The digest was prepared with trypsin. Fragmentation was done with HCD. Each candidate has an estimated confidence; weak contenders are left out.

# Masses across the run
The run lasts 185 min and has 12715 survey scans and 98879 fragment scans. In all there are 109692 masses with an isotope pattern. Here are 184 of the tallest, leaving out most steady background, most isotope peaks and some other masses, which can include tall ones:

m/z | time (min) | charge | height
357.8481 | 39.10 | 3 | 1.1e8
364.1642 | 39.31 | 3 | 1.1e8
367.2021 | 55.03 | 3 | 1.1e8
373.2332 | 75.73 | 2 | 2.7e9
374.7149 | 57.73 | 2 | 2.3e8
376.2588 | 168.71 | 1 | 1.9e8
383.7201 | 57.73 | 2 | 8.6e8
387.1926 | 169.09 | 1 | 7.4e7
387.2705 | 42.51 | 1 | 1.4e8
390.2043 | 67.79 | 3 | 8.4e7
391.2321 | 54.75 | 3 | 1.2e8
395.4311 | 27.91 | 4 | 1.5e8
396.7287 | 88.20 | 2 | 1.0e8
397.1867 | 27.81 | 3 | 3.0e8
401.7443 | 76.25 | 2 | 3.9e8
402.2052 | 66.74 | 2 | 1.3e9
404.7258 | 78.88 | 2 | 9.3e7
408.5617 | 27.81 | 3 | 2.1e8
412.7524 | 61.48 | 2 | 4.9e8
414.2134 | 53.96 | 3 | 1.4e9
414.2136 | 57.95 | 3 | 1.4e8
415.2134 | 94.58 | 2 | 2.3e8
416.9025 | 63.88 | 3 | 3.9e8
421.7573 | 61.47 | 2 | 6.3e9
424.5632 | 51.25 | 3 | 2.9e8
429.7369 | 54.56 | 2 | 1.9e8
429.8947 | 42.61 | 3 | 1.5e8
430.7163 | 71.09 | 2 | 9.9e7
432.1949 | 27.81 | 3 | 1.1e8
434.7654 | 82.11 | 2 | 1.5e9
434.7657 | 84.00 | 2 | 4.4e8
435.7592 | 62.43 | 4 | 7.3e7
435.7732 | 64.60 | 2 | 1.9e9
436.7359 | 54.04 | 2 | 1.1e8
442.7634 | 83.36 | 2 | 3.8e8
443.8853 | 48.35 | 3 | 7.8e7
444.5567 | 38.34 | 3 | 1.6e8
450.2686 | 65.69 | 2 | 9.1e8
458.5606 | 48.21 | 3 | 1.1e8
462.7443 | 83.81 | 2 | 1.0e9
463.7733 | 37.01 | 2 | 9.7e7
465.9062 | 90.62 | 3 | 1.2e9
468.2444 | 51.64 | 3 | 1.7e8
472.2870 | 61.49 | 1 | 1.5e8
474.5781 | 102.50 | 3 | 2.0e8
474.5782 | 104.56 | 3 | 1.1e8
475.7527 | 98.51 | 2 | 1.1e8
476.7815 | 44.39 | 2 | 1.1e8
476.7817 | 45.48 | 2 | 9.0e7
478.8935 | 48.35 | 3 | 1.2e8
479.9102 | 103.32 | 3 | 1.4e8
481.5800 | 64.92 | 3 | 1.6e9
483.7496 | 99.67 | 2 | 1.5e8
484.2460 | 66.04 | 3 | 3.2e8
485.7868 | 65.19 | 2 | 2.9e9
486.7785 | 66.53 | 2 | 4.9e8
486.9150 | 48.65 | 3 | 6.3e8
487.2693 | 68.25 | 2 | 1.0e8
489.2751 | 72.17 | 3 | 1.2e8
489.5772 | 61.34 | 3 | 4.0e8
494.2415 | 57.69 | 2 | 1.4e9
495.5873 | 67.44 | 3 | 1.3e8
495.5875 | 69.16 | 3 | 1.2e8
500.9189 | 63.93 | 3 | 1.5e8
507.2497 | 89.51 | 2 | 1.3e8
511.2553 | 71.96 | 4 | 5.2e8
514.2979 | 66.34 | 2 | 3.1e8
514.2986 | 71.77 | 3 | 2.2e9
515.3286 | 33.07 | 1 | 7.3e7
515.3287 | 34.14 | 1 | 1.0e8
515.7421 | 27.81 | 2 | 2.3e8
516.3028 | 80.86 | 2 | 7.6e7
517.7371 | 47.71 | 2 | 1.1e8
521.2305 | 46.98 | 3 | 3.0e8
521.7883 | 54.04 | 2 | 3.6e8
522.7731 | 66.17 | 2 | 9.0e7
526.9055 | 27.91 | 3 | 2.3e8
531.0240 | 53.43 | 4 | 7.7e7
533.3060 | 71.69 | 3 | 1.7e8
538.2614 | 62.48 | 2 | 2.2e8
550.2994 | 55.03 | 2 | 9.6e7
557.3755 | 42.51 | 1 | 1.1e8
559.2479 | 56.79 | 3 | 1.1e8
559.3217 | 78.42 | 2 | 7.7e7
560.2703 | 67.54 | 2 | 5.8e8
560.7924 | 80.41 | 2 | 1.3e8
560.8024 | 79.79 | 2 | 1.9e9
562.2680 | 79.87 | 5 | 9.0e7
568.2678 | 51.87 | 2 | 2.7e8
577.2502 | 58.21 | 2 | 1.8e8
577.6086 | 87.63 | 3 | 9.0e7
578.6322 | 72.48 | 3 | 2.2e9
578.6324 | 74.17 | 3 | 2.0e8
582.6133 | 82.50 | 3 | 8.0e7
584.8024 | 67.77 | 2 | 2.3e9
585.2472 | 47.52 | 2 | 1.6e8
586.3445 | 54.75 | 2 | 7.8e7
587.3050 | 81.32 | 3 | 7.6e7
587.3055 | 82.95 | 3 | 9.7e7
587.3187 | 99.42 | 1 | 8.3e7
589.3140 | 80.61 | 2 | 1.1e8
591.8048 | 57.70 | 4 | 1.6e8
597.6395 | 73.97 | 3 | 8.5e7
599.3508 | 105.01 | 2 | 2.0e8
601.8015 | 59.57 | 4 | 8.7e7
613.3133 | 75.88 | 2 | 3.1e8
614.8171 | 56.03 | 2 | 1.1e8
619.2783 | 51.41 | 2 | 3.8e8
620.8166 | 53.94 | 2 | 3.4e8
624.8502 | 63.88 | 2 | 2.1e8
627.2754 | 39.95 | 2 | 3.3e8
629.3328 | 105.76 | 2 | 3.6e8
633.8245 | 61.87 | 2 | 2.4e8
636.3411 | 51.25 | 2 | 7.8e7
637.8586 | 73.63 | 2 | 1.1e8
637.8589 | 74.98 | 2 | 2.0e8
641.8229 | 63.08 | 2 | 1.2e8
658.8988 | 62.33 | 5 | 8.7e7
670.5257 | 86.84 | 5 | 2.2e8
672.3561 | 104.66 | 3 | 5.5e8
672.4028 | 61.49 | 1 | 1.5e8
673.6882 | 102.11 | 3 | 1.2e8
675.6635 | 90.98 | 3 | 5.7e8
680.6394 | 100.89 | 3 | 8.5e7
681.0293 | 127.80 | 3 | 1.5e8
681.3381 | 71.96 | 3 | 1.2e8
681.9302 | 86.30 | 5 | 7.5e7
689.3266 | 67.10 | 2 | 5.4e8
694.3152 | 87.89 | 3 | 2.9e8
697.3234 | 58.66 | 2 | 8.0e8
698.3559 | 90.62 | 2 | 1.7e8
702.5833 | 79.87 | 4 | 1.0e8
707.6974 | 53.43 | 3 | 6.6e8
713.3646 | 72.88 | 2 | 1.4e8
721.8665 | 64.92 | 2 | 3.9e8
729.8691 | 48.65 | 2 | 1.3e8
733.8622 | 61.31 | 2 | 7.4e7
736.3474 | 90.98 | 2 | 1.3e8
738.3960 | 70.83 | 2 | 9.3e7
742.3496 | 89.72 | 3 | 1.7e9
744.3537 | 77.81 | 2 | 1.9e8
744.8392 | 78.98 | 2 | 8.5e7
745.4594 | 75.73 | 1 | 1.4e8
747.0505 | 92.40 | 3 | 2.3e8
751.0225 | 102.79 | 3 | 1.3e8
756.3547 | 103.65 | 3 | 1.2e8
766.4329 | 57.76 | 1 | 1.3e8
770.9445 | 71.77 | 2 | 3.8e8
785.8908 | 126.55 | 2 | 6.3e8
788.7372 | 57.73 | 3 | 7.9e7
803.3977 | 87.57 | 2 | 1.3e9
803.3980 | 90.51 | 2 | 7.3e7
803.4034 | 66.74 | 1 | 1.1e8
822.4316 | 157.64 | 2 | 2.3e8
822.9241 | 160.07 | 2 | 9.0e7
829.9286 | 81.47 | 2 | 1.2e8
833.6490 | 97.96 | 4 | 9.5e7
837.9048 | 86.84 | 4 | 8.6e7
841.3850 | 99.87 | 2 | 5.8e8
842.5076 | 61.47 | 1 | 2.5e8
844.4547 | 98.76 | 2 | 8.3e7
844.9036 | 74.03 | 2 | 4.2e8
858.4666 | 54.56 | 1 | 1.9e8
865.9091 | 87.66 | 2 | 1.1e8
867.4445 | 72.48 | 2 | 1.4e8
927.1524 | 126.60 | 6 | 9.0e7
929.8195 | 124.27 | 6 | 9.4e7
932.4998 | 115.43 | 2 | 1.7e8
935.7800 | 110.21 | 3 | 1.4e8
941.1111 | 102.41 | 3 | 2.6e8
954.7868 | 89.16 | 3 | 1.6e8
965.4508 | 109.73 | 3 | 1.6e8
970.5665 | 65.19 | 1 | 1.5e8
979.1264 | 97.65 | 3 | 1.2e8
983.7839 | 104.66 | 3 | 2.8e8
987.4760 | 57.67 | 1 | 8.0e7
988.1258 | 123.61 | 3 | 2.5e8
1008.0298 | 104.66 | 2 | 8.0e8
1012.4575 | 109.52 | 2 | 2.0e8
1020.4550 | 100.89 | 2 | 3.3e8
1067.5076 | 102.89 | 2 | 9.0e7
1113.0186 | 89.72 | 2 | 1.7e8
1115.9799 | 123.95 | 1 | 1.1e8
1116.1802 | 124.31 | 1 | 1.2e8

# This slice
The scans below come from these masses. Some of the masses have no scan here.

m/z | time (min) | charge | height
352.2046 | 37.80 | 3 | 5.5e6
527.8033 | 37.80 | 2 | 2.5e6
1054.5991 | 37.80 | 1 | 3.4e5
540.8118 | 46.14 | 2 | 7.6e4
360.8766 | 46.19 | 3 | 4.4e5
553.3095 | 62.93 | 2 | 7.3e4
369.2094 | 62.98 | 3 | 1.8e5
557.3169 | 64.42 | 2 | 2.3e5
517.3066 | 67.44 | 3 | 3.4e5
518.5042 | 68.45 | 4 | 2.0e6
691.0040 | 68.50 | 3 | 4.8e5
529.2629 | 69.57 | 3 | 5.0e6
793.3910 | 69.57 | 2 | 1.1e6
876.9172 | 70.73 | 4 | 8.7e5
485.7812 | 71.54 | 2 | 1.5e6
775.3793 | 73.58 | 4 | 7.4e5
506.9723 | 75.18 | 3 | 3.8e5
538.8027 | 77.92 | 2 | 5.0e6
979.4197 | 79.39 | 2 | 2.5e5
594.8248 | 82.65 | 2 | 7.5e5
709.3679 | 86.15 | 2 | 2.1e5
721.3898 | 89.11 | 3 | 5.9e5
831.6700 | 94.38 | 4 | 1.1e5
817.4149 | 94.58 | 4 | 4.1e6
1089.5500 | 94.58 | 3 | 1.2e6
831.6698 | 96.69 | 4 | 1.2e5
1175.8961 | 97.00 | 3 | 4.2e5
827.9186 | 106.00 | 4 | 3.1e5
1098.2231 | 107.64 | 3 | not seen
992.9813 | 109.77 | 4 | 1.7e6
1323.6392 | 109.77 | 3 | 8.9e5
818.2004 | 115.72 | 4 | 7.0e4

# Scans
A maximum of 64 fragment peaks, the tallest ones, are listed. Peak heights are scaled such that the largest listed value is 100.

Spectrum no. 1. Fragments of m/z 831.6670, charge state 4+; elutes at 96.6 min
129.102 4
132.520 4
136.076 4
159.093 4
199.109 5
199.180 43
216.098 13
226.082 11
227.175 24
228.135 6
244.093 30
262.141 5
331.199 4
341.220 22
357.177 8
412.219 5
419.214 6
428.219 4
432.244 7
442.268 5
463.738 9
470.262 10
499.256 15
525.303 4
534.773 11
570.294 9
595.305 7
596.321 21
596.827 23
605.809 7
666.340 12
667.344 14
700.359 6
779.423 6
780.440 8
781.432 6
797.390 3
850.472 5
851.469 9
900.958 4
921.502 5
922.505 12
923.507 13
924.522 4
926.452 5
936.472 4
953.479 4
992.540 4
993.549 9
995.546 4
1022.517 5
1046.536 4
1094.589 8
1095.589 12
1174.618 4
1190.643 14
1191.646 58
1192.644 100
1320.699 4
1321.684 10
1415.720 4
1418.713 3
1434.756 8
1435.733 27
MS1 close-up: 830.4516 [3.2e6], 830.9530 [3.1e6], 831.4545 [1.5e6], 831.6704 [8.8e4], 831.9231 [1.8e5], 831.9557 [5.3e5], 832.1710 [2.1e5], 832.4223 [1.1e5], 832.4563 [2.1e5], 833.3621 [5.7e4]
Best hit: none found

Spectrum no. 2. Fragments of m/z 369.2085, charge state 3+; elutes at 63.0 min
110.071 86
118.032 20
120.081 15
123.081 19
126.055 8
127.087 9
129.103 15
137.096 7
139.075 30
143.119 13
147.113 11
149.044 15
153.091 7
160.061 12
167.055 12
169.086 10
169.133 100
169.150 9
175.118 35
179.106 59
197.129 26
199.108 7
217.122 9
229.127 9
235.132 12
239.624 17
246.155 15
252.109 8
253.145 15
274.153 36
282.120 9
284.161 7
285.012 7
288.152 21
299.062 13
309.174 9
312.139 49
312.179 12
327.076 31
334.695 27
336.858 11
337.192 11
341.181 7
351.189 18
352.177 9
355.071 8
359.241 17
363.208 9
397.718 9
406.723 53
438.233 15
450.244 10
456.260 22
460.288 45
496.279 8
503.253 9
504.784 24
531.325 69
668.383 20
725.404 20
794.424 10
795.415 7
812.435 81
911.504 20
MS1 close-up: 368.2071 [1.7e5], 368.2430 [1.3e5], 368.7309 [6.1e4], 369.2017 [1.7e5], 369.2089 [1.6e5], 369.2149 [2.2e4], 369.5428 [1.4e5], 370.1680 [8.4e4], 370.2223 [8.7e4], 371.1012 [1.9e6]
Best hit: PPVSGHATIAR (very strong)
Fragment assignments: 110.07 = immonium H, 169.13 = int(PV-CO), 175.12 = y1, 197.13 = int(PV), 229.13 = y2-NH3, 246.16 = y2, 282.12 = int(SGH), 284.16 = int(PVS), 288.15 = b6++, 334.70 = y6++, 336.86 = y10+++, 337.19 = y10+++ 13C, 341.18 = int(PVSG), 359.24 = y3, 363.21 = y7++, 397.72 = y8-H2O++, 406.72 = y8++, 438.23 = b5, 456.26 = y9++, 460.29 = y4, 504.78 = y10++, 531.33 = y5, 668.38 = y6, 725.40 = y7, 794.42 = y8-H2O, 795.42 = y8-NH3, 812.44 = y8, 911.50 = y9

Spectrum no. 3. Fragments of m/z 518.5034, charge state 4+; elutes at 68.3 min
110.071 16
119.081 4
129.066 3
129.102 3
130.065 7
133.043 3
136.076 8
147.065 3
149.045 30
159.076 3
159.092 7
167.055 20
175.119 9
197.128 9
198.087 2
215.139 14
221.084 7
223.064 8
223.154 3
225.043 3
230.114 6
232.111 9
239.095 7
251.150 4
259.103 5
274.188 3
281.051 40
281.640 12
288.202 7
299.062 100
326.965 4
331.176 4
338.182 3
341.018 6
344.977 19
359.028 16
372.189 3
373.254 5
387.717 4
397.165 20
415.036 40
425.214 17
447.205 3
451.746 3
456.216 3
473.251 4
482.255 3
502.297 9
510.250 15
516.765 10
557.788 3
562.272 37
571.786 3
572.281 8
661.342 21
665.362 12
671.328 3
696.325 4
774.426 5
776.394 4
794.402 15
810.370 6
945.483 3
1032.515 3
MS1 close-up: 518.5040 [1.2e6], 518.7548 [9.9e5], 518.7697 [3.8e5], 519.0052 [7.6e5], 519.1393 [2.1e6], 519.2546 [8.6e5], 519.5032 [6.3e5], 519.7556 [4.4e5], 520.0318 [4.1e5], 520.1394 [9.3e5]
Best hit: C(cam)VHIWNTQSGNLVHSYR (very strong)
Fragment assignments: 110.07 = immonium H, 133.04 = a1, 136.08 = immonium Y, 159.09 = immonium W, 175.12 = y1, 232.11 = a2, 259.10 = int(SGN), 281.64 = y4++, 331.18 = y5++, 338.18 = y2, 372.19 = int(SGNL), 387.72 = y6++, 397.17 = b3, 425.21 = y3, 447.21 = b7-H2O++, 456.22 = b7++, 473.25 = y8++, 482.26 = a4, 510.25 = b4, 516.77 = y9++, 562.27 = y4, 571.79 = y10-H2O++, 572.28 = y10-NH3++, 661.34 = y5, 696.33 = b5, 774.43 = y6, 810.37 = b6, 945.48 = y8, 1032.52 = y9

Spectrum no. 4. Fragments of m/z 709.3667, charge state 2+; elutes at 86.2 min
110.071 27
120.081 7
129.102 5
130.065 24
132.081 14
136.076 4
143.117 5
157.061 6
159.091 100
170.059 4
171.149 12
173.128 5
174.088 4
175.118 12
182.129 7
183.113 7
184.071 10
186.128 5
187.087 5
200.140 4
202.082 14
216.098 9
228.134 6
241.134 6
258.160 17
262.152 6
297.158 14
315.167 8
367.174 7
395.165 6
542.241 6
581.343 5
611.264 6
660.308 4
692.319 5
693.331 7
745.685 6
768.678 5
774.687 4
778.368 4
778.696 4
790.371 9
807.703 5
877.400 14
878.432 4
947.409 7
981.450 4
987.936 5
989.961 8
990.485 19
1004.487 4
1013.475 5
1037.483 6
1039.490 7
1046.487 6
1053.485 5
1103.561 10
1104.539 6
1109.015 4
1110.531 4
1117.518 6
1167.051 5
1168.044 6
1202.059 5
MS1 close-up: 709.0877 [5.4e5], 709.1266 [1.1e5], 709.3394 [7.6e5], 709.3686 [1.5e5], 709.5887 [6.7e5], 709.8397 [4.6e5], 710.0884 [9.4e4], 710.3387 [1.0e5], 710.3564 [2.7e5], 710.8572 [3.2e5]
Best hit: (cam)-GSIIISPC(cam)VVC(cam)R (moderate)
Fragment assignments: 174.09 = a2, 175.12 = y1, 184.07 = b2-H2O, 202.08 = b2, 297.16 = b3-H2O, 315.17 = b3, 790.37 = y6, 877.40 = y7, 990.49 = y8, 1103.56 = y9

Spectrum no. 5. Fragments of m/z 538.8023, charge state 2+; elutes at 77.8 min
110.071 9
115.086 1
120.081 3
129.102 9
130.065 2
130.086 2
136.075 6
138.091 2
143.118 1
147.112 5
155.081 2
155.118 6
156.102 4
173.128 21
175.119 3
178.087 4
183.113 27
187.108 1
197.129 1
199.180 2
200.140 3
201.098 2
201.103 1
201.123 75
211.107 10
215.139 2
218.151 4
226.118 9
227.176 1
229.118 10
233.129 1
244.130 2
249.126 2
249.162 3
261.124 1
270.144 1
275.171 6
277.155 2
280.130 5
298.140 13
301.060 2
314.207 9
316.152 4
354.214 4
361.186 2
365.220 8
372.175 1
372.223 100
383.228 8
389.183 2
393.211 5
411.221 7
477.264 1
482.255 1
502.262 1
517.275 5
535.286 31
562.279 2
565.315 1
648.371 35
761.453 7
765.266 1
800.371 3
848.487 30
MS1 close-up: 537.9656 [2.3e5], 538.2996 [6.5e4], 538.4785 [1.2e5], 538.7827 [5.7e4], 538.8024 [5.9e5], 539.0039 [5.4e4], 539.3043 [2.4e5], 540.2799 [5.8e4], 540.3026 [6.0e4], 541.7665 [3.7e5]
Best hit: EVSILYPGAK (very strong)
Fragment assignments: 129.10 = y1-H2O, 130.09 = y1-NH3, 136.08 = immonium Y, 147.11 = y1, 155.08 = int(PG), 187.11 = int(VS), 199.18 = int(IL-CO), 200.14 = y2-H2O, 201.12 = a2, 211.11 = b2-H2O, 218.15 = y2, 226.12 = int(PGA), 227.18 = int(IL), 229.12 = b2, 233.13 = int(YP-CO), 261.12 = int(YP), 275.17 = y3, 277.16 = int(LY), 298.14 = b3-H2O, 314.21 = int(SIL), 316.15 = b3, 354.21 = y4-H2O, 372.22 = y4, 389.18 = int(YPGA), 411.22 = b4-H2O, 535.29 = y5, 648.37 = y6, 761.45 = y7, 848.49 = y8

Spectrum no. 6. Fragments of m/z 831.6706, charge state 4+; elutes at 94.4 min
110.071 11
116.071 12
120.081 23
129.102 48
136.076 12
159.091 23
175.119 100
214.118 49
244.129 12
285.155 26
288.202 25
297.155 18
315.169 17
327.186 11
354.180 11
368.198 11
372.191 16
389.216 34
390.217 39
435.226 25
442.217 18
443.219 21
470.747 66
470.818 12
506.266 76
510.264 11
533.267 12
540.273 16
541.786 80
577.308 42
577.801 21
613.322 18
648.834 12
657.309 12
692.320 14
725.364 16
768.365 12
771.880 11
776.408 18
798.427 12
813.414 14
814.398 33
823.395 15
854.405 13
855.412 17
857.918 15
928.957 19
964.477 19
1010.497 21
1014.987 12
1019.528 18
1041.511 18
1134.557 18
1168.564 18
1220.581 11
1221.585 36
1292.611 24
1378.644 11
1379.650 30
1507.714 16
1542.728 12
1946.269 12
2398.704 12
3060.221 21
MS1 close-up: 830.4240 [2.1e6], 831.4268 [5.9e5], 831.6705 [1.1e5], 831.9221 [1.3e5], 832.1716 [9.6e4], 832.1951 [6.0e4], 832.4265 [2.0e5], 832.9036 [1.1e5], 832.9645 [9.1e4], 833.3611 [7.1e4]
Best hit: LAQQQASAAAAAAAATAAATAATTTSAGVSH(cam)QNPSK (very weak)
Fragment assignments: 110.07 = immonium H, 129.10 = y1-H2O, 214.12 = y4-H2O++, 771.88 = y15++, 854.41 = y7, 857.92 = y17++, 928.96 = y19++, 964.48 = y20++, 1010.50 = y9, 1014.99 = y21++, 1041.51 = y22-H2O++, 1168.56 = y11, 1542.73 = y15

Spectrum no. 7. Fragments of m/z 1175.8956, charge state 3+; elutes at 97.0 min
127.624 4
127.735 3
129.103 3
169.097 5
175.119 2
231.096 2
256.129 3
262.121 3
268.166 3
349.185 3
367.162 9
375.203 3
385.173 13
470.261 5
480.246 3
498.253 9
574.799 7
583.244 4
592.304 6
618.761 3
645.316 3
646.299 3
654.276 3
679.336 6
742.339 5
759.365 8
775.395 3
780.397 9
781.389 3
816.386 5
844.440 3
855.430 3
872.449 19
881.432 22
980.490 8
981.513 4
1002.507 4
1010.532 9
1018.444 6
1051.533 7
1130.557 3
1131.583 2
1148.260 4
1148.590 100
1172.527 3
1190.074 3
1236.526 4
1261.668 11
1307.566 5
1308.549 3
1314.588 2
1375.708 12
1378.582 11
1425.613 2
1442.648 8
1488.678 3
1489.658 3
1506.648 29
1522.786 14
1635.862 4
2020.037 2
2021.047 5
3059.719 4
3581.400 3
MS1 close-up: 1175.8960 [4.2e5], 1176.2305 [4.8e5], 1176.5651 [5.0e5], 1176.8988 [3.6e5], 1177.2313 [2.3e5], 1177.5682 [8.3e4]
Best hit: KLNSSGGGDSDM(ox)AAAQPGTEIFNLPAVTTSGSVSSR (very strong)
Fragment assignments: 169.10 = int(PA), 175.12 = y1, 231.10 = int(TE), 256.13 = int(PGT), 262.12 = int(FN), 268.17 = int(PAV), 349.19 = y3, 375.20 = int(IFN), 385.17 = int(PGTE), 470.26 = int(PAVTT), 498.25 = int(PGTEI), 574.80 = y12++, 583.24 = b12++, 592.30 = y6, 618.76 = b13++, 654.28 = b14++, 679.34 = y7, 780.40 = y8, 816.39 = b9, 881.43 = y9, 980.49 = y10, 1010.53 = y20++, 1018.44 = b11, 1051.53 = y11, 1131.58 = y12-NH3, 1148.59 = y12, 1236.53 = b13, 1261.67 = y13, 1307.57 = b14, 1314.59 = b15-CH4SO, 1375.71 = y14, 1378.58 = b15, 1442.65 = b16-CH4SO, 1506.65 = b16, 1522.79 = y15, 1635.86 = y16, 2020.04 = y20, 2021.05 = y20 13C

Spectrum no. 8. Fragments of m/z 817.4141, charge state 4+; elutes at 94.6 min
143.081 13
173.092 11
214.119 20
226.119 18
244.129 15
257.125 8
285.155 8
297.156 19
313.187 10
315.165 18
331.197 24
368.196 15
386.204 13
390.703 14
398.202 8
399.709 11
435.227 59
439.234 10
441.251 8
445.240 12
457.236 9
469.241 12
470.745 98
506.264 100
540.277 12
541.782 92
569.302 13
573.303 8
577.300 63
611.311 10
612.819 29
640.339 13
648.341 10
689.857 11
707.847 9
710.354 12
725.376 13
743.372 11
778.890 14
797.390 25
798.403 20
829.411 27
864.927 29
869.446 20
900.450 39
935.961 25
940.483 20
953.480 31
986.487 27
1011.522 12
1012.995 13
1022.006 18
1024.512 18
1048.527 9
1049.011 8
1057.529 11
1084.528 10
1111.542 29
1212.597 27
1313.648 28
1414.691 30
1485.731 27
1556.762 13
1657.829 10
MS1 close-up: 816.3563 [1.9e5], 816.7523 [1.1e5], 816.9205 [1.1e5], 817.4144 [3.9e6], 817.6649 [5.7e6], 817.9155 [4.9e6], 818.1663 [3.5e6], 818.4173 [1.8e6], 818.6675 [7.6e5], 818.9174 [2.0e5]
Best hit: LAQQQASAAAAAAAATAAATAATTTSAGVSHQNPSK (very strong)
Fragment assignments: 143.08 = int(AA), 173.09 = int(AT), 214.12 = y4-H2O++, 226.12 = int(AAT-H2O), 244.13 = int(AAT), 257.13 = int(QQ), 285.16 = int(AAAA), 313.19 = b3, 315.17 = int(AAAT), 331.20 = y3, 441.25 = b4, 445.24 = y4, 569.30 = b5, 573.30 = y5, 640.34 = b6, 707.85 = y14++, 710.35 = y6, 743.37 = y15++, 778.89 = y16++, 797.39 = y7, 798.40 = b8, 829.41 = y17++, 864.93 = y18++, 869.45 = b9, 900.45 = y19++, 935.96 = y20++, 940.48 = b10, 953.48 = y9, 986.49 = y21++, 1011.52 = b11, 1013.00 = y22-H2O++, 1022.01 = y22++, 1024.51 = y10, 1048.53 = y23-H2O++, 1049.01 = y23-NH3++, 1057.53 = y23++, 1084.53 = y24-NH3++, 1111.54 = y11, 1212.60 = y12, 1313.65 = y13, 1414.69 = y14, 1485.73 = y15, 1556.76 = y16, 1657.83 = y17

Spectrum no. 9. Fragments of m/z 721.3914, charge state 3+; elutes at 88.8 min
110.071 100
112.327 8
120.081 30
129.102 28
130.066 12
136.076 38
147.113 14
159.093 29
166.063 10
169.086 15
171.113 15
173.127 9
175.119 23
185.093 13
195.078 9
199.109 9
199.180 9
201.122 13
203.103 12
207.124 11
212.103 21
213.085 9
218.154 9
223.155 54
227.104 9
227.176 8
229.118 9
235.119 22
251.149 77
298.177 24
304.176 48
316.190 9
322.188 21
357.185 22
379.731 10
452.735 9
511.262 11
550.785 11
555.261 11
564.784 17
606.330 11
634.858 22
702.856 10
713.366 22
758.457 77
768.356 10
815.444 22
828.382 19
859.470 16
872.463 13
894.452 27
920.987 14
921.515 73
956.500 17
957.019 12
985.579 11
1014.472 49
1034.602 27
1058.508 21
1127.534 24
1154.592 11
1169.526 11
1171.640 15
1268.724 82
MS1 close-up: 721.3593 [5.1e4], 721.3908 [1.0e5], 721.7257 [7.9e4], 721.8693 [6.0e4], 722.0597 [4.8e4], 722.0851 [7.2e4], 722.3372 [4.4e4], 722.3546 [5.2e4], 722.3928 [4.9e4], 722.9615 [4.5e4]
Best hit: HLAPNPTYPHLYPPYLIR (very strong)
Fragment assignments: 110.07 = immonium H, 136.08 = immonium Y, 171.11 = int(PT-CO), 175.12 = y1, 199.11 = int(PT), 199.18 = int(LI-CO), 201.12 = b4-H2O++, 207.12 = int(PH-CO), 212.10 = int(PN), 223.16 = a2, 227.18 = int(LI), 235.12 = int(PH), 251.15 = b2, 304.18 = b3-H2O, 322.19 = b3, 357.19 = b7-H2O++, 379.73 = y6++, 511.26 = int(YPHL), 564.78 = b10++, 634.86 = y10++, 702.86 = b12++, 713.37 = b7-H2O, 758.46 = y6, 815.44 = y13++, 872.46 = y14++, 894.45 = b8, 920.99 = y15++, 921.52 = y7, 956.50 = y16++, 1034.60 = y8, 1171.64 = y9, 1268.72 = y10

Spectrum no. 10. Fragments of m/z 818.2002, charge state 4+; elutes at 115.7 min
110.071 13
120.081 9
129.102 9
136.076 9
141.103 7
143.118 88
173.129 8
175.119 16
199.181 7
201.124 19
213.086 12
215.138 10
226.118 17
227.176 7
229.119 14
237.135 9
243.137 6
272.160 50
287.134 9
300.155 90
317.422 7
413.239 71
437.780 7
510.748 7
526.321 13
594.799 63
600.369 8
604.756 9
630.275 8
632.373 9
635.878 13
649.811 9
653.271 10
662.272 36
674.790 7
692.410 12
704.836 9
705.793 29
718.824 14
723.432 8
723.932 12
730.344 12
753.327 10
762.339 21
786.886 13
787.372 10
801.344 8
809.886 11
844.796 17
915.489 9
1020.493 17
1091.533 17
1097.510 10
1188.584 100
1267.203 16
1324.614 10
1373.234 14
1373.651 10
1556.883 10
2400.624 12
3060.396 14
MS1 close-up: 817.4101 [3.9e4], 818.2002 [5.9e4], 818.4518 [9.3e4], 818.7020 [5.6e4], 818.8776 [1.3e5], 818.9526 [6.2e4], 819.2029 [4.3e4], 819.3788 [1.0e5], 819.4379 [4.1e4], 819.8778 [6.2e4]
Best hit: (cam)-LELLPDPLLRPSPLLATGQPAGSEDLTKDR (very weak)
Fragment assignments: 143.12 = a1, 175.12 = y1, 199.18 = int(LL-CO), 201.12 = int(DL-CO), 213.09 = int(PD), 215.14 = int(LT), 226.12 = int(QP), 227.18 = int(LL), 229.12 = int(DL), 272.16 = a2, 287.13 = int(TGQ), 300.16 = b2, 413.24 = b3, 510.75 = y9++, 526.32 = b4, 594.80 = y11++, 632.37 = y5, 692.41 = int(PDPLLR), 844.80 = y24+++, 915.49 = y26+++, 1020.49 = y9, 1091.53 = y10, 1188.58 = y11, 1373.65 = y13

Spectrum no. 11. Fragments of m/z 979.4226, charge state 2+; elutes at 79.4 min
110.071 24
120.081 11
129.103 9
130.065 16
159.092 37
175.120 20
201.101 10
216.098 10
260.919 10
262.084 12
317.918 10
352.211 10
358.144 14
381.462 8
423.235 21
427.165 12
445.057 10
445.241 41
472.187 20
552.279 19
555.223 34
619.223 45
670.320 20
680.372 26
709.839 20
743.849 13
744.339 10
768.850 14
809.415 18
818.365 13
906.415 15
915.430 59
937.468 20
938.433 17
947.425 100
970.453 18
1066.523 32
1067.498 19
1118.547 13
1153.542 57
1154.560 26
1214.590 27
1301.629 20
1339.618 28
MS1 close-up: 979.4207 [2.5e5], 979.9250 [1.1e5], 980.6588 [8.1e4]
Best hit: (pyro)-QVM(ox)NM(ox)WSEQEKETFR (very strong)
Fragment assignments: 120.08 = immonium F, 159.09 = immonium W, 175.12 = y1, 262.08 = int(M(ox)N), 358.14 = b3, 423.24 = y3, 472.19 = b4, 552.28 = y4, 555.22 = b5-CH4SO, 619.22 = b5, 670.32 = y10++, 680.37 = y5, 809.42 = y6, 937.47 = y7, 947.43 = p-CH4SO++, 1066.52 = y8, 1153.54 = y9, 1339.62 = y10

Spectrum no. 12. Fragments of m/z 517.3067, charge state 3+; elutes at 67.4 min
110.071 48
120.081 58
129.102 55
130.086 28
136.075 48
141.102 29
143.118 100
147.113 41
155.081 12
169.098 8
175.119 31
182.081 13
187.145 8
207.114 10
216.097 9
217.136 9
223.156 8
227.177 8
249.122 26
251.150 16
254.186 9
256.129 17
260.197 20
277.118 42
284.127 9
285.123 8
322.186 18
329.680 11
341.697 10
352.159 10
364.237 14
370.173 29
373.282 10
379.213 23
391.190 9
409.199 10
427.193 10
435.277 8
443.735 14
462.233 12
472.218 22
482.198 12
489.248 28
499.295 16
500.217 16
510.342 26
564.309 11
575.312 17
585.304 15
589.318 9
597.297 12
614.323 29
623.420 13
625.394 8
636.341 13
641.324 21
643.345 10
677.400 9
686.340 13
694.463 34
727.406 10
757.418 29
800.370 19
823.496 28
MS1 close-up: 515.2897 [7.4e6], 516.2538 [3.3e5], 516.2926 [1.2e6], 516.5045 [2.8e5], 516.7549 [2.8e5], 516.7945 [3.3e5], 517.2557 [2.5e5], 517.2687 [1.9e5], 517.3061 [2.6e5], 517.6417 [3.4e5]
Best hit: (cam)-LKGSGNLEAIHIIK (weak); LK(cam)GSGNLEAIHIIK (very weak)
Fragment assignments for the first candidate: 110.07 = immonium H, 129.10 = y1-H2O, 130.09 = y1-NH3, 141.10 = b2-H2O++, 143.12 = a1, 147.11 = y1, 187.15 = y3++, 260.20 = y2, 322.19 = int(AIH), 364.24 = int(IHI), 373.28 = y3, 510.34 = y4, 589.32 = b11++, 597.30 = b6-NH3, 614.32 = b6, 623.42 = y5, 694.46 = y6, 727.41 = b7, 823.50 = y7

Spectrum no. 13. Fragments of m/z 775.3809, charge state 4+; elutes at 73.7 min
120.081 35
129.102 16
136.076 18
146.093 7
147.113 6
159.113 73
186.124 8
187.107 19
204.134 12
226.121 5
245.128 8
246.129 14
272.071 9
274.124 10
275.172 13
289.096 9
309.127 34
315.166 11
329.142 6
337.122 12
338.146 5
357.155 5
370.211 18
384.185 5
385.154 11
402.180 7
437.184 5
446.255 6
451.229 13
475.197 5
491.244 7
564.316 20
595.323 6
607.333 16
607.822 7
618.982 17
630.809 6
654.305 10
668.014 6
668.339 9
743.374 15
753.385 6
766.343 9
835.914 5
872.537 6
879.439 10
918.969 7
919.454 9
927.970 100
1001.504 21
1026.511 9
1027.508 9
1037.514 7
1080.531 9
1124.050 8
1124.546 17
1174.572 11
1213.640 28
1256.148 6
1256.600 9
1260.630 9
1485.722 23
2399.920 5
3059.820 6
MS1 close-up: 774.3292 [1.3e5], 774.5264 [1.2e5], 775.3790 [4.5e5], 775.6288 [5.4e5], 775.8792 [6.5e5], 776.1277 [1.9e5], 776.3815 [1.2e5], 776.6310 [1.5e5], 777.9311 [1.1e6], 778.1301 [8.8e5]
Best hit: SVQC(cam)LYTSSAFPSGKPQPHSSVVYSEAGK (very strong)
Fragment assignments: 120.08 = immonium F, 129.10 = y1-H2O, 136.08 = immonium Y, 147.11 = y1, 159.11 = a2, 186.12 = y2-H2O, 187.11 = b2, 204.13 = y2, 226.12 = int(PQ), 245.13 = int(FP), 246.13 = y5++, 274.12 = int(C(cam)L), 275.17 = y3, 289.10 = int(QC(cam)), 315.17 = b3, 370.21 = int(PSGK), 402.18 = int(QC(cam)L), 437.18 = int(C(cam)LY), 475.20 = b4, 491.24 = y5, 595.32 = int(PSGKPQ), 618.98 = y18+++, 630.81 = y12++, 654.31 = y6, 668.01 = y19+++, 743.37 = y14++, 753.39 = y7, 835.91 = y16++, 879.44 = y17++, 918.97 = y18-H2O++, 919.45 = y18-NH3++, 927.97 = y18++, 1001.50 = y19++, 1026.51 = y10, 1027.51 = y10 13C, 1080.53 = b20++, 1124.05 = b21++, 1124.55 = b21++ 13C, 1174.57 = y23++, 1260.63 = y12, 1485.72 = y14

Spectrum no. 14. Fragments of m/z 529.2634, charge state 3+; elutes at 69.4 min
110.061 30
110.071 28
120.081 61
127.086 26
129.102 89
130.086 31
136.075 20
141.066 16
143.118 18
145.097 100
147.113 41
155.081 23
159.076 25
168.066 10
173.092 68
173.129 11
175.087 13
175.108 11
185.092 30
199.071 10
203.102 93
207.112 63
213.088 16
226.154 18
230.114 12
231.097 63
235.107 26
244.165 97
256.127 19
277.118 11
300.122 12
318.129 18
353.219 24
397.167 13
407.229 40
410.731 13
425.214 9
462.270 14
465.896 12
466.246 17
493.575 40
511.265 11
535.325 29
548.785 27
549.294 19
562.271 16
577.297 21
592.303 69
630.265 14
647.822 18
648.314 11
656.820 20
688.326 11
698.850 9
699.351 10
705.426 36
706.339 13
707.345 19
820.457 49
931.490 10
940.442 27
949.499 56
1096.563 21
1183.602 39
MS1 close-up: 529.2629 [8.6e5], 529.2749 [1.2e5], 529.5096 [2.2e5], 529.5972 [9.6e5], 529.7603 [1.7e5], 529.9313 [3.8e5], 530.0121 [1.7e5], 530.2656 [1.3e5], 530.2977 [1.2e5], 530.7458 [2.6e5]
Best hit: ATTESFEDGLKYPK (very strong)
Fragment assignments: 120.08 = immonium F, 129.10 = y1-H2O, 130.09 = y1-NH3, 136.08 = immonium Y, 145.10 = a2, 147.11 = y1, 155.08 = b2-H2O, 173.09 = b2, 175.11 = int(TT-CO), 185.09 = int(TT-H2O), 203.10 = int(TT), 207.11 = int(SF-CO), 213.09 = int(TE-H2O), 226.15 = y2-H2O, 231.10 = int(TE), 235.11 = int(SF), 244.17 = y2, 256.13 = b3-H2O, 277.12 = int(FE), 318.13 = int(TES), 353.22 = y6++, 407.23 = y3, 410.73 = y7++, 462.27 = int(GLKY), 466.25 = y8-H2O++, 535.33 = y4, 548.79 = y9++, 592.30 = y10++, 647.82 = y11-H2O++, 648.31 = y11-NH3++, 656.82 = y11++, 705.43 = y6, 707.35 = y12++, 820.46 = y7, 931.49 = y8-H2O, 949.50 = y8, 1096.56 = y9, 1183.60 = y10

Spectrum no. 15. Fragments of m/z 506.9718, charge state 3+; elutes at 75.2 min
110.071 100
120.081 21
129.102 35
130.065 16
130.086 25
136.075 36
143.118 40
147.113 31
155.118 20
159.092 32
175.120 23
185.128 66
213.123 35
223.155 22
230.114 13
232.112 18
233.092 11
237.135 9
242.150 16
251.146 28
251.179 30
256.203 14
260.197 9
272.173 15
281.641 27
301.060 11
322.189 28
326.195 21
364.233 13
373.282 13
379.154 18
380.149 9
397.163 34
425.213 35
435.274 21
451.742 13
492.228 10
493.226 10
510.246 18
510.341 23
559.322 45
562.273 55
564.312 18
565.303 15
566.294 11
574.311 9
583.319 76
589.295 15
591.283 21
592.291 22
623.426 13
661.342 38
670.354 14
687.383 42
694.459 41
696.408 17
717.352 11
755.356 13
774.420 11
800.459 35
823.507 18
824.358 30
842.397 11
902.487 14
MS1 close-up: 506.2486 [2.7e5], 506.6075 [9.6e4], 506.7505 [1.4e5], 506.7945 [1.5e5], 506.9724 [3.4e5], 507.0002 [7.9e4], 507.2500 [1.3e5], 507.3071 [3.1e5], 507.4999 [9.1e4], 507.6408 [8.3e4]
Best hit: (+26)-LKGSGNLEAIHIIK (strong)
Fragment assignments: 110.07 = immonium H, 129.10 = y1-H2O, 130.09 = y1-NH3, 147.11 = y1, 251.18 = b2-NH3, 260.20 = y2, 322.19 = int(AIH), 364.23 = int(IHI), 373.28 = y3, 435.27 = int(AIHI), 510.34 = y4, 565.30 = b6-H2O, 566.29 = b6-NH3, 583.32 = b6, 623.43 = y5, 694.46 = y6, 696.41 = b7, 823.51 = y7

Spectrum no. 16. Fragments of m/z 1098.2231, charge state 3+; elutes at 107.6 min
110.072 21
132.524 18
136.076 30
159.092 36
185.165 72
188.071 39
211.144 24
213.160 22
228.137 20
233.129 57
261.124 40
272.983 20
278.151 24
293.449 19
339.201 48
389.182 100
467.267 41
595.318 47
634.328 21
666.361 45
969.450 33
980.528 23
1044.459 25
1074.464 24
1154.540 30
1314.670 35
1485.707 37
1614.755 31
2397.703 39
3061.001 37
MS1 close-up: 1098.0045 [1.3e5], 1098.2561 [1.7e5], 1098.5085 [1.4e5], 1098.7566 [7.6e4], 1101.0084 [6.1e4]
Best hit: (+26)-LAQQQASAAAAAAAATAAATAATTTSAGVSHQNPSK (weak)
Fragment assignments: 110.07 = immonium H, 211.14 = b2, 278.15 = y5-H2O++, 339.20 = b3, 467.27 = b4, 595.32 = b5, 666.36 = b6, 1485.71 = y15

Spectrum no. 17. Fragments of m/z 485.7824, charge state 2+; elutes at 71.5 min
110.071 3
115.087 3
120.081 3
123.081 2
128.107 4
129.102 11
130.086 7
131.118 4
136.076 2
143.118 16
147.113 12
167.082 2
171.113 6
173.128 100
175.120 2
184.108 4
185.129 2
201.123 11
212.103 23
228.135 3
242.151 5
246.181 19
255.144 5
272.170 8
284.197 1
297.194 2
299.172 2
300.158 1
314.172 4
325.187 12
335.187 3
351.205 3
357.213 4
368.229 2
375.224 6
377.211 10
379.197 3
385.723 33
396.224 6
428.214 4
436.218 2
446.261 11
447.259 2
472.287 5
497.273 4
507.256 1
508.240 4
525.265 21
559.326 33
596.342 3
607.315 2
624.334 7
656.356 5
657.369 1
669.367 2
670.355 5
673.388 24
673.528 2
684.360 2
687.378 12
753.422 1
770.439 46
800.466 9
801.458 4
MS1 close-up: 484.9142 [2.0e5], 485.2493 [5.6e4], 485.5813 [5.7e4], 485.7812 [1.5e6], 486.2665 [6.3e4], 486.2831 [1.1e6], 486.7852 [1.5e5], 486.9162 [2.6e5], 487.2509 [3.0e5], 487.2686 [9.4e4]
Best hit: SIPNLAEVK (strong)
Fragment assignments: 129.10 = y1-H2O, 130.09 = y1-NH3, 147.11 = y1, 173.13 = a2, 184.11 = int(PN-CO), 185.13 = int(LA), 201.12 = b2, 212.10 = int(PN), 228.14 = int(NL), 246.18 = y2, 299.17 = int(NLA), 300.16 = int(AEV), 314.17 = int(LAE), 325.19 = int(IPN), 357.21 = y3-H2O, 375.22 = y3, 377.21 = y7-NH3++, 385.72 = y7++, 396.22 = int(PNLA), 428.21 = int(NLAE), 446.26 = y4, 525.27 = int(PNLAE), 596.34 = b6, 624.33 = int(PNLAEV), 656.36 = y6-NH3, 673.39 = y6, 770.44 = y7

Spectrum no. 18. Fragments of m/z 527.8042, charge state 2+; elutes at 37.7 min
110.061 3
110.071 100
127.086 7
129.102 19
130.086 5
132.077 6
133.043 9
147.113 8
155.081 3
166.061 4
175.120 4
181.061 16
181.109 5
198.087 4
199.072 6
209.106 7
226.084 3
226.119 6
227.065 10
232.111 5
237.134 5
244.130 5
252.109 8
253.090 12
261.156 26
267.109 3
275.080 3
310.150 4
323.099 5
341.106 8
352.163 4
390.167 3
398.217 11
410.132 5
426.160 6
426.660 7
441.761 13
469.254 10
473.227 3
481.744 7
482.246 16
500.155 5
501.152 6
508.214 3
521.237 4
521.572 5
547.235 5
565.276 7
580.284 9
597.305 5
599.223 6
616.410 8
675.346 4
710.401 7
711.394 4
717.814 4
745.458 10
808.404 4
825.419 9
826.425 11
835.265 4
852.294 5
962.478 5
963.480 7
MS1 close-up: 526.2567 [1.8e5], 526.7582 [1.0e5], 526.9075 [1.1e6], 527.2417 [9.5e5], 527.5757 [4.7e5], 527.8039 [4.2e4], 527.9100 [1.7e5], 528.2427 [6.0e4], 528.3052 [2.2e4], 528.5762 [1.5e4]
Best hit: TAHEISLKR (strong)
Fragment assignments: 110.07 = immonium H, 155.08 = b2-H2O, 175.12 = y1, 310.15 = b3, 441.76 = y7++, 616.41 = y5, 745.46 = y6

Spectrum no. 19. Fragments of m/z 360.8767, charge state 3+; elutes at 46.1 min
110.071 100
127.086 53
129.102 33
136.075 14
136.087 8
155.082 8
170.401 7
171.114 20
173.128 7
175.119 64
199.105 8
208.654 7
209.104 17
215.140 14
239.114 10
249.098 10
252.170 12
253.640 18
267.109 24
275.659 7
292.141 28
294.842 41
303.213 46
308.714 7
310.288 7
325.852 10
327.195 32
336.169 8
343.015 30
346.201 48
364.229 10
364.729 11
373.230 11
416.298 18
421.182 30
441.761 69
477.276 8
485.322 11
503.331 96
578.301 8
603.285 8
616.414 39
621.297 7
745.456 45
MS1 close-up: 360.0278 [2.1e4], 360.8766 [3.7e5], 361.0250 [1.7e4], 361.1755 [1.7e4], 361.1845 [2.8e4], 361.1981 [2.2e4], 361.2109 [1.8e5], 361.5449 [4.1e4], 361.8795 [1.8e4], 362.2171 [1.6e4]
Relative to scan 18, the neutral mass is about 26.01 Da heavier. Recurring here: that scan's y1, y5, y6 and y7++. Moved by the same mass: that scan's b3 to 336.17.
Best hit: (+26)-TAHEISLKR (strong)
Fragment assignments: 110.07 = immonium H, 171.11 = a2, 175.12 = y1, 199.11 = b2, 208.65 = y3++, 209.10 = int(AH), 239.11 = int(HE-CO), 249.10 = int(HE-H2O), 252.17 = y4++, 267.11 = int(HE), 294.84 = y7+++, 303.21 = y2, 308.71 = y5++, 336.17 = b3, 364.23 = y6-H2O++, 373.23 = y6++, 416.30 = y3, 441.76 = y7++, 477.28 = y8++, 485.32 = y4-H2O, 503.33 = y4, 578.30 = b5, 616.41 = y5, 745.46 = y6

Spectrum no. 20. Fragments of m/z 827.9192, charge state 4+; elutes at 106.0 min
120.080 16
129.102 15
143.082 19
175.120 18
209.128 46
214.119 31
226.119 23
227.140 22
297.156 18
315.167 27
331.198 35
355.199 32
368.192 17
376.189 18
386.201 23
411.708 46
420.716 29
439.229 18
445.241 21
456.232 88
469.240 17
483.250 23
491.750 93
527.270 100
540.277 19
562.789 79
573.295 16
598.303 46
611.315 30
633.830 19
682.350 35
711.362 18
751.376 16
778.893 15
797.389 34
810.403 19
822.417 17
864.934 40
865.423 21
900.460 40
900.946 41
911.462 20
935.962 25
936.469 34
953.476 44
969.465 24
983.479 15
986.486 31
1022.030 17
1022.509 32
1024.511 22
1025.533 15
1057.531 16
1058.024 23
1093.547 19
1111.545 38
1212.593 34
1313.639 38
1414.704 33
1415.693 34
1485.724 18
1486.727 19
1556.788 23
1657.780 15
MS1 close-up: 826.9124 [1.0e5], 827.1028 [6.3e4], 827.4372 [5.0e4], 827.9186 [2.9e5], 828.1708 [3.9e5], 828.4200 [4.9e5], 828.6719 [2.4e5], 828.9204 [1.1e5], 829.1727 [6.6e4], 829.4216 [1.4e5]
Best hit: (ac)-LAQQQASAAAAAAAATAAATAATTTSAGVSHQNPSK (weak)
Fragment assignments: 129.10 = y1-H2O, 143.08 = int(AA), 209.13 = b2-H2O, 214.12 = y4-H2O++, 227.14 = b2, 315.17 = int(AAAT), 331.20 = y3, 355.20 = b3, 445.24 = y4, 483.25 = b4, 573.30 = y5, 611.32 = b5, 682.35 = b6, 751.38 = b7-H2O, 778.89 = y16++, 797.39 = y7, 822.42 = b8-H2O, 864.93 = y18++, 900.46 = y19++, 911.46 = b9, 935.96 = y20++, 936.47 = y9-NH3, 953.48 = y9, 986.49 = y21++, 1024.51 = y10, 1057.53 = y23++, 1058.02 = y23++ 13C, 1093.55 = y11-H2O, 1111.55 = y11, 1212.59 = y12, 1313.64 = y13, 1414.70 = y14, 1485.72 = y15, 1486.73 = y15 13C, 1556.79 = y16

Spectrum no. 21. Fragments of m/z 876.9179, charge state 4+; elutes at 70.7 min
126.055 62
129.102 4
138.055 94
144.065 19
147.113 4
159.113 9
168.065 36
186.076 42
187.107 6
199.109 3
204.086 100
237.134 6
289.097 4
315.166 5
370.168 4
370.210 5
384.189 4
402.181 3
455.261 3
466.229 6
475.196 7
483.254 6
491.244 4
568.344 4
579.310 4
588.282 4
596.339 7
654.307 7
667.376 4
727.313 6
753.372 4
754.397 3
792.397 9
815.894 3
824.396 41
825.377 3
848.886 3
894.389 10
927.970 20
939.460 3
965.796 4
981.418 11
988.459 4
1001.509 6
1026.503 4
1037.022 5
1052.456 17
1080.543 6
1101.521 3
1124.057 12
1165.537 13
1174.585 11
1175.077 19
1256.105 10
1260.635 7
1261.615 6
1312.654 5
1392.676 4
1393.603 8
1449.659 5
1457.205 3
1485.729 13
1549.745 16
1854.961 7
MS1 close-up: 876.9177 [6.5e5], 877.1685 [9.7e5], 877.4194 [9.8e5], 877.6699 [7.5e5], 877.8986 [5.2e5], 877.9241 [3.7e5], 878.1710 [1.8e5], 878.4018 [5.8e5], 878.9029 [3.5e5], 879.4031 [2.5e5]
Best hit: SVQC(cam)LYTSSAFPSGKPQPHSSVVYSEAGK with O-linked sugar of composition HexNAc2 (+406.159 Da) (unlocalised) (strong)
Fragment assignments: 129.10 = y1-H2O, 138.06 = ox HexNAc fragment, 144.07 = ox HexNAc fragment, 147.11 = y1, 159.11 = a2, 168.07 = ox HexNAc-2H2O, 186.08 = ox HexNAc-H2O, 187.11 = b2, 204.09 = ox HexNAc, 289.10 = int(QC(cam)), 315.17 = b3, 370.21 = int(PSGK), 402.18 = int(QC(cam)L), 475.20 = b4, 491.24 = y5, 588.28 = b5, 654.31 = y6, 753.37 = y7, 927.97 = y18++, 939.46 = y9, 965.80 = b27+++, 1001.51 = y19++, 1026.50 = y10, 1037.02 = y20++, 1080.54 = y21++, 1124.06 = y22++, 1174.59 = y23++, 1175.08 = y23++ 13C, 1256.11 = y24++, 1260.64 = y12, 1312.65 = y25++, 1392.68 = y26++, 1485.73 = y14, 1549.75 = Y0++, 1854.96 = y18

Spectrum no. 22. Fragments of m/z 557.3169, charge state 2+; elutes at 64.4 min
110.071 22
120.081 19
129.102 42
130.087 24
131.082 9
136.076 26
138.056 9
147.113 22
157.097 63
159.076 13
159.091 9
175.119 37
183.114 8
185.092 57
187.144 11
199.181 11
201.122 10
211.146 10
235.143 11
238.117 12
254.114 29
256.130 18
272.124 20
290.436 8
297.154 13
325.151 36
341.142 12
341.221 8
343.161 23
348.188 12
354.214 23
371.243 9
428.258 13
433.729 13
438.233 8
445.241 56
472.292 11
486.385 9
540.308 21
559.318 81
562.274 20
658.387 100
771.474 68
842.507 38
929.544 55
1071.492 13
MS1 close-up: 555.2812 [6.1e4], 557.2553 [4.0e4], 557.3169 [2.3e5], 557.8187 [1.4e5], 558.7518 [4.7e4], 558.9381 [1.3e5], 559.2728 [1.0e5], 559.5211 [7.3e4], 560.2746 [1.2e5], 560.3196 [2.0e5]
Best hit: SPSALVSTPVR (very strong)
Fragment assignments: 131.08 = int(SA-CO), 157.10 = a2, 159.08 = int(SA), 175.12 = y1, 185.09 = b2, 238.12 = int(PSA-H2O), 254.11 = b3-H2O, 256.13 = int(PSA), 272.12 = b3, 325.15 = b4-H2O, 343.16 = b4, 354.21 = y3-NH3, 371.24 = y3, 438.23 = b5-H2O, 472.29 = y4, 559.32 = y5, 658.39 = y6, 771.47 = y7, 842.51 = y8, 929.54 = y9

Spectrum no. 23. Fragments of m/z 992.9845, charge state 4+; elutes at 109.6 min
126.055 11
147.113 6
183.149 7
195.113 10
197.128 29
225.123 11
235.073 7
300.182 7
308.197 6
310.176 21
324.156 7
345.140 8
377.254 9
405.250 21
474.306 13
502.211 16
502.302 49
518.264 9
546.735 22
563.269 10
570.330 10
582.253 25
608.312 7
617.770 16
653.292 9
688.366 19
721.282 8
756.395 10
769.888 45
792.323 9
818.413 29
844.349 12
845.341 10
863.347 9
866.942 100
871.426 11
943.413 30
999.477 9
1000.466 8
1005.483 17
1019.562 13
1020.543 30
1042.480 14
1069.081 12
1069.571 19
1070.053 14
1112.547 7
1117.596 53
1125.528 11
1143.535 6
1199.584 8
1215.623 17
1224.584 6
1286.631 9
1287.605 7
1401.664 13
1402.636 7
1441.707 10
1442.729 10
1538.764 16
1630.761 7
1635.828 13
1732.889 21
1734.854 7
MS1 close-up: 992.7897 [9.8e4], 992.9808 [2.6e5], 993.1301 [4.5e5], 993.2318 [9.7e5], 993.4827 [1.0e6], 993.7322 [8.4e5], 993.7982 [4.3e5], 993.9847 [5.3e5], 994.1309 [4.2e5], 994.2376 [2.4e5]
Best hit: SM(ox)TNEAAAASAAAAAATEEPPPPLPPPPEPISTEPVETSR (strong)
Fragment assignments: 195.11 = int(PP), 197.13 = int(PV), 235.07 = b2, 308.20 = int(PPL), 324.16 = int(EPP), 345.14 = int(TNE), 405.25 = int(PPPL), 502.30 = int(PPPPL), 518.26 = int(PPPPE), 608.31 = y11++, 688.37 = y6, 721.28 = b7, 769.89 = y14++, 792.32 = b8, 818.41 = y15++, 845.34 = b9-H2O, 863.35 = b9, 866.94 = y16++, 1005.48 = y9, 1020.54 = y19++, 1069.08 = y20++, 1117.60 = y21++, 1215.62 = y11, 1441.71 = y13, 1538.76 = y14, 1635.83 = y15, 1732.89 = y16

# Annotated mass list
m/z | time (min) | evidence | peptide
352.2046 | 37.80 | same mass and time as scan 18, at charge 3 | TAHEISLKR
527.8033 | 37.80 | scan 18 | TAHEISLKR
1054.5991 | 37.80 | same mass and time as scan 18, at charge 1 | TAHEISLKR
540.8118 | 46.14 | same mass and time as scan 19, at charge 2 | (+26)-TAHEISLKR
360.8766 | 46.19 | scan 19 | (+26)-TAHEISLKR
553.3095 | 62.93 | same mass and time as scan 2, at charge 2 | PPVSGHATIAR
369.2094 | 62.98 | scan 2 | PPVSGHATIAR
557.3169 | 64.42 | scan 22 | SPSALVSTPVR
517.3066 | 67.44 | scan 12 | (cam)-LKGSGNLEAIHIIK (uncertain)
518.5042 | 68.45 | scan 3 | C(cam)VHIWNTQSGNLVHSYR
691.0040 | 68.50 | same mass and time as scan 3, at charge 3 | C(cam)VHIWNTQSGNLVHSYR
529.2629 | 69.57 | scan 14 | ATTESFEDGLKYPK
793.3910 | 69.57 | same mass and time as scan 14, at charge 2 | ATTESFEDGLKYPK
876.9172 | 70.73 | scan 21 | SVQC(cam)LYTSSAFPSGKPQPHSSVVYSEAGK, carrying O-linked sugar of composition HexNAc2 (+406.159 Da) at an undetermined site
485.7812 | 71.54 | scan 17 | SIPNLAEVK
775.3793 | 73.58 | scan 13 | SVQC(cam)LYTSSAFPSGKPQPHSSVVYSEAGK
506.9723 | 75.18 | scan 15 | (+26)-LKGSGNLEAIHIIK
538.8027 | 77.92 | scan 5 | EVSILYPGAK
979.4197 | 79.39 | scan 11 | (pyro)-QVM(ox)NM(ox)WSEQEKETFR
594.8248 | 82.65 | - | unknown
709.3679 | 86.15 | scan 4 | (cam)-GSIIISPC(cam)VVC(cam)R (uncertain)
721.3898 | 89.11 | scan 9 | HLAPNPTYPHLYPPYLIR
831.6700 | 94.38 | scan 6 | LAQQQASAAAAAAAATAAATAATTTSAGVSH(cam)QNPSK (only a guess)
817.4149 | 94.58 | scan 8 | LAQQQASAAAAAAAATAAATAATTTSAGVSHQNPSK
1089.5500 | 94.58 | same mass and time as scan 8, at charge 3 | LAQQQASAAAAAAAATAAATAATTTSAGVSHQNPSK
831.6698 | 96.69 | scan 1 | unknown
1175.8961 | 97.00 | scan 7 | KLNSSGGGDSDM(ox)AAAQPGTEIFNLPAVTTSGSVSSR
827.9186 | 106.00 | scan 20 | (ac)-LAQQQASAAAAAAAATAAATAATTTSAGVSHQNPSK (only a guess)
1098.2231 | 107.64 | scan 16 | (+26)-LAQQQASAAAAAAAATAAATAATTTSAGVSHQNPSK (only a guess)
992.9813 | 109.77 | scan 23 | SM(ox)TNEAAAASAAAAAATEEPPPPLPPPPEPISTEPVETSR
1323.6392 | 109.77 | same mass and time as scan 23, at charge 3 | SM(ox)TNEAAAASAAAAAATEEPPPPLPPPPEPISTEPVETSR
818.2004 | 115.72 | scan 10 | (cam)-LELLPDPLLRPSPLLATGQPAGSEDLTKDR (only a guess)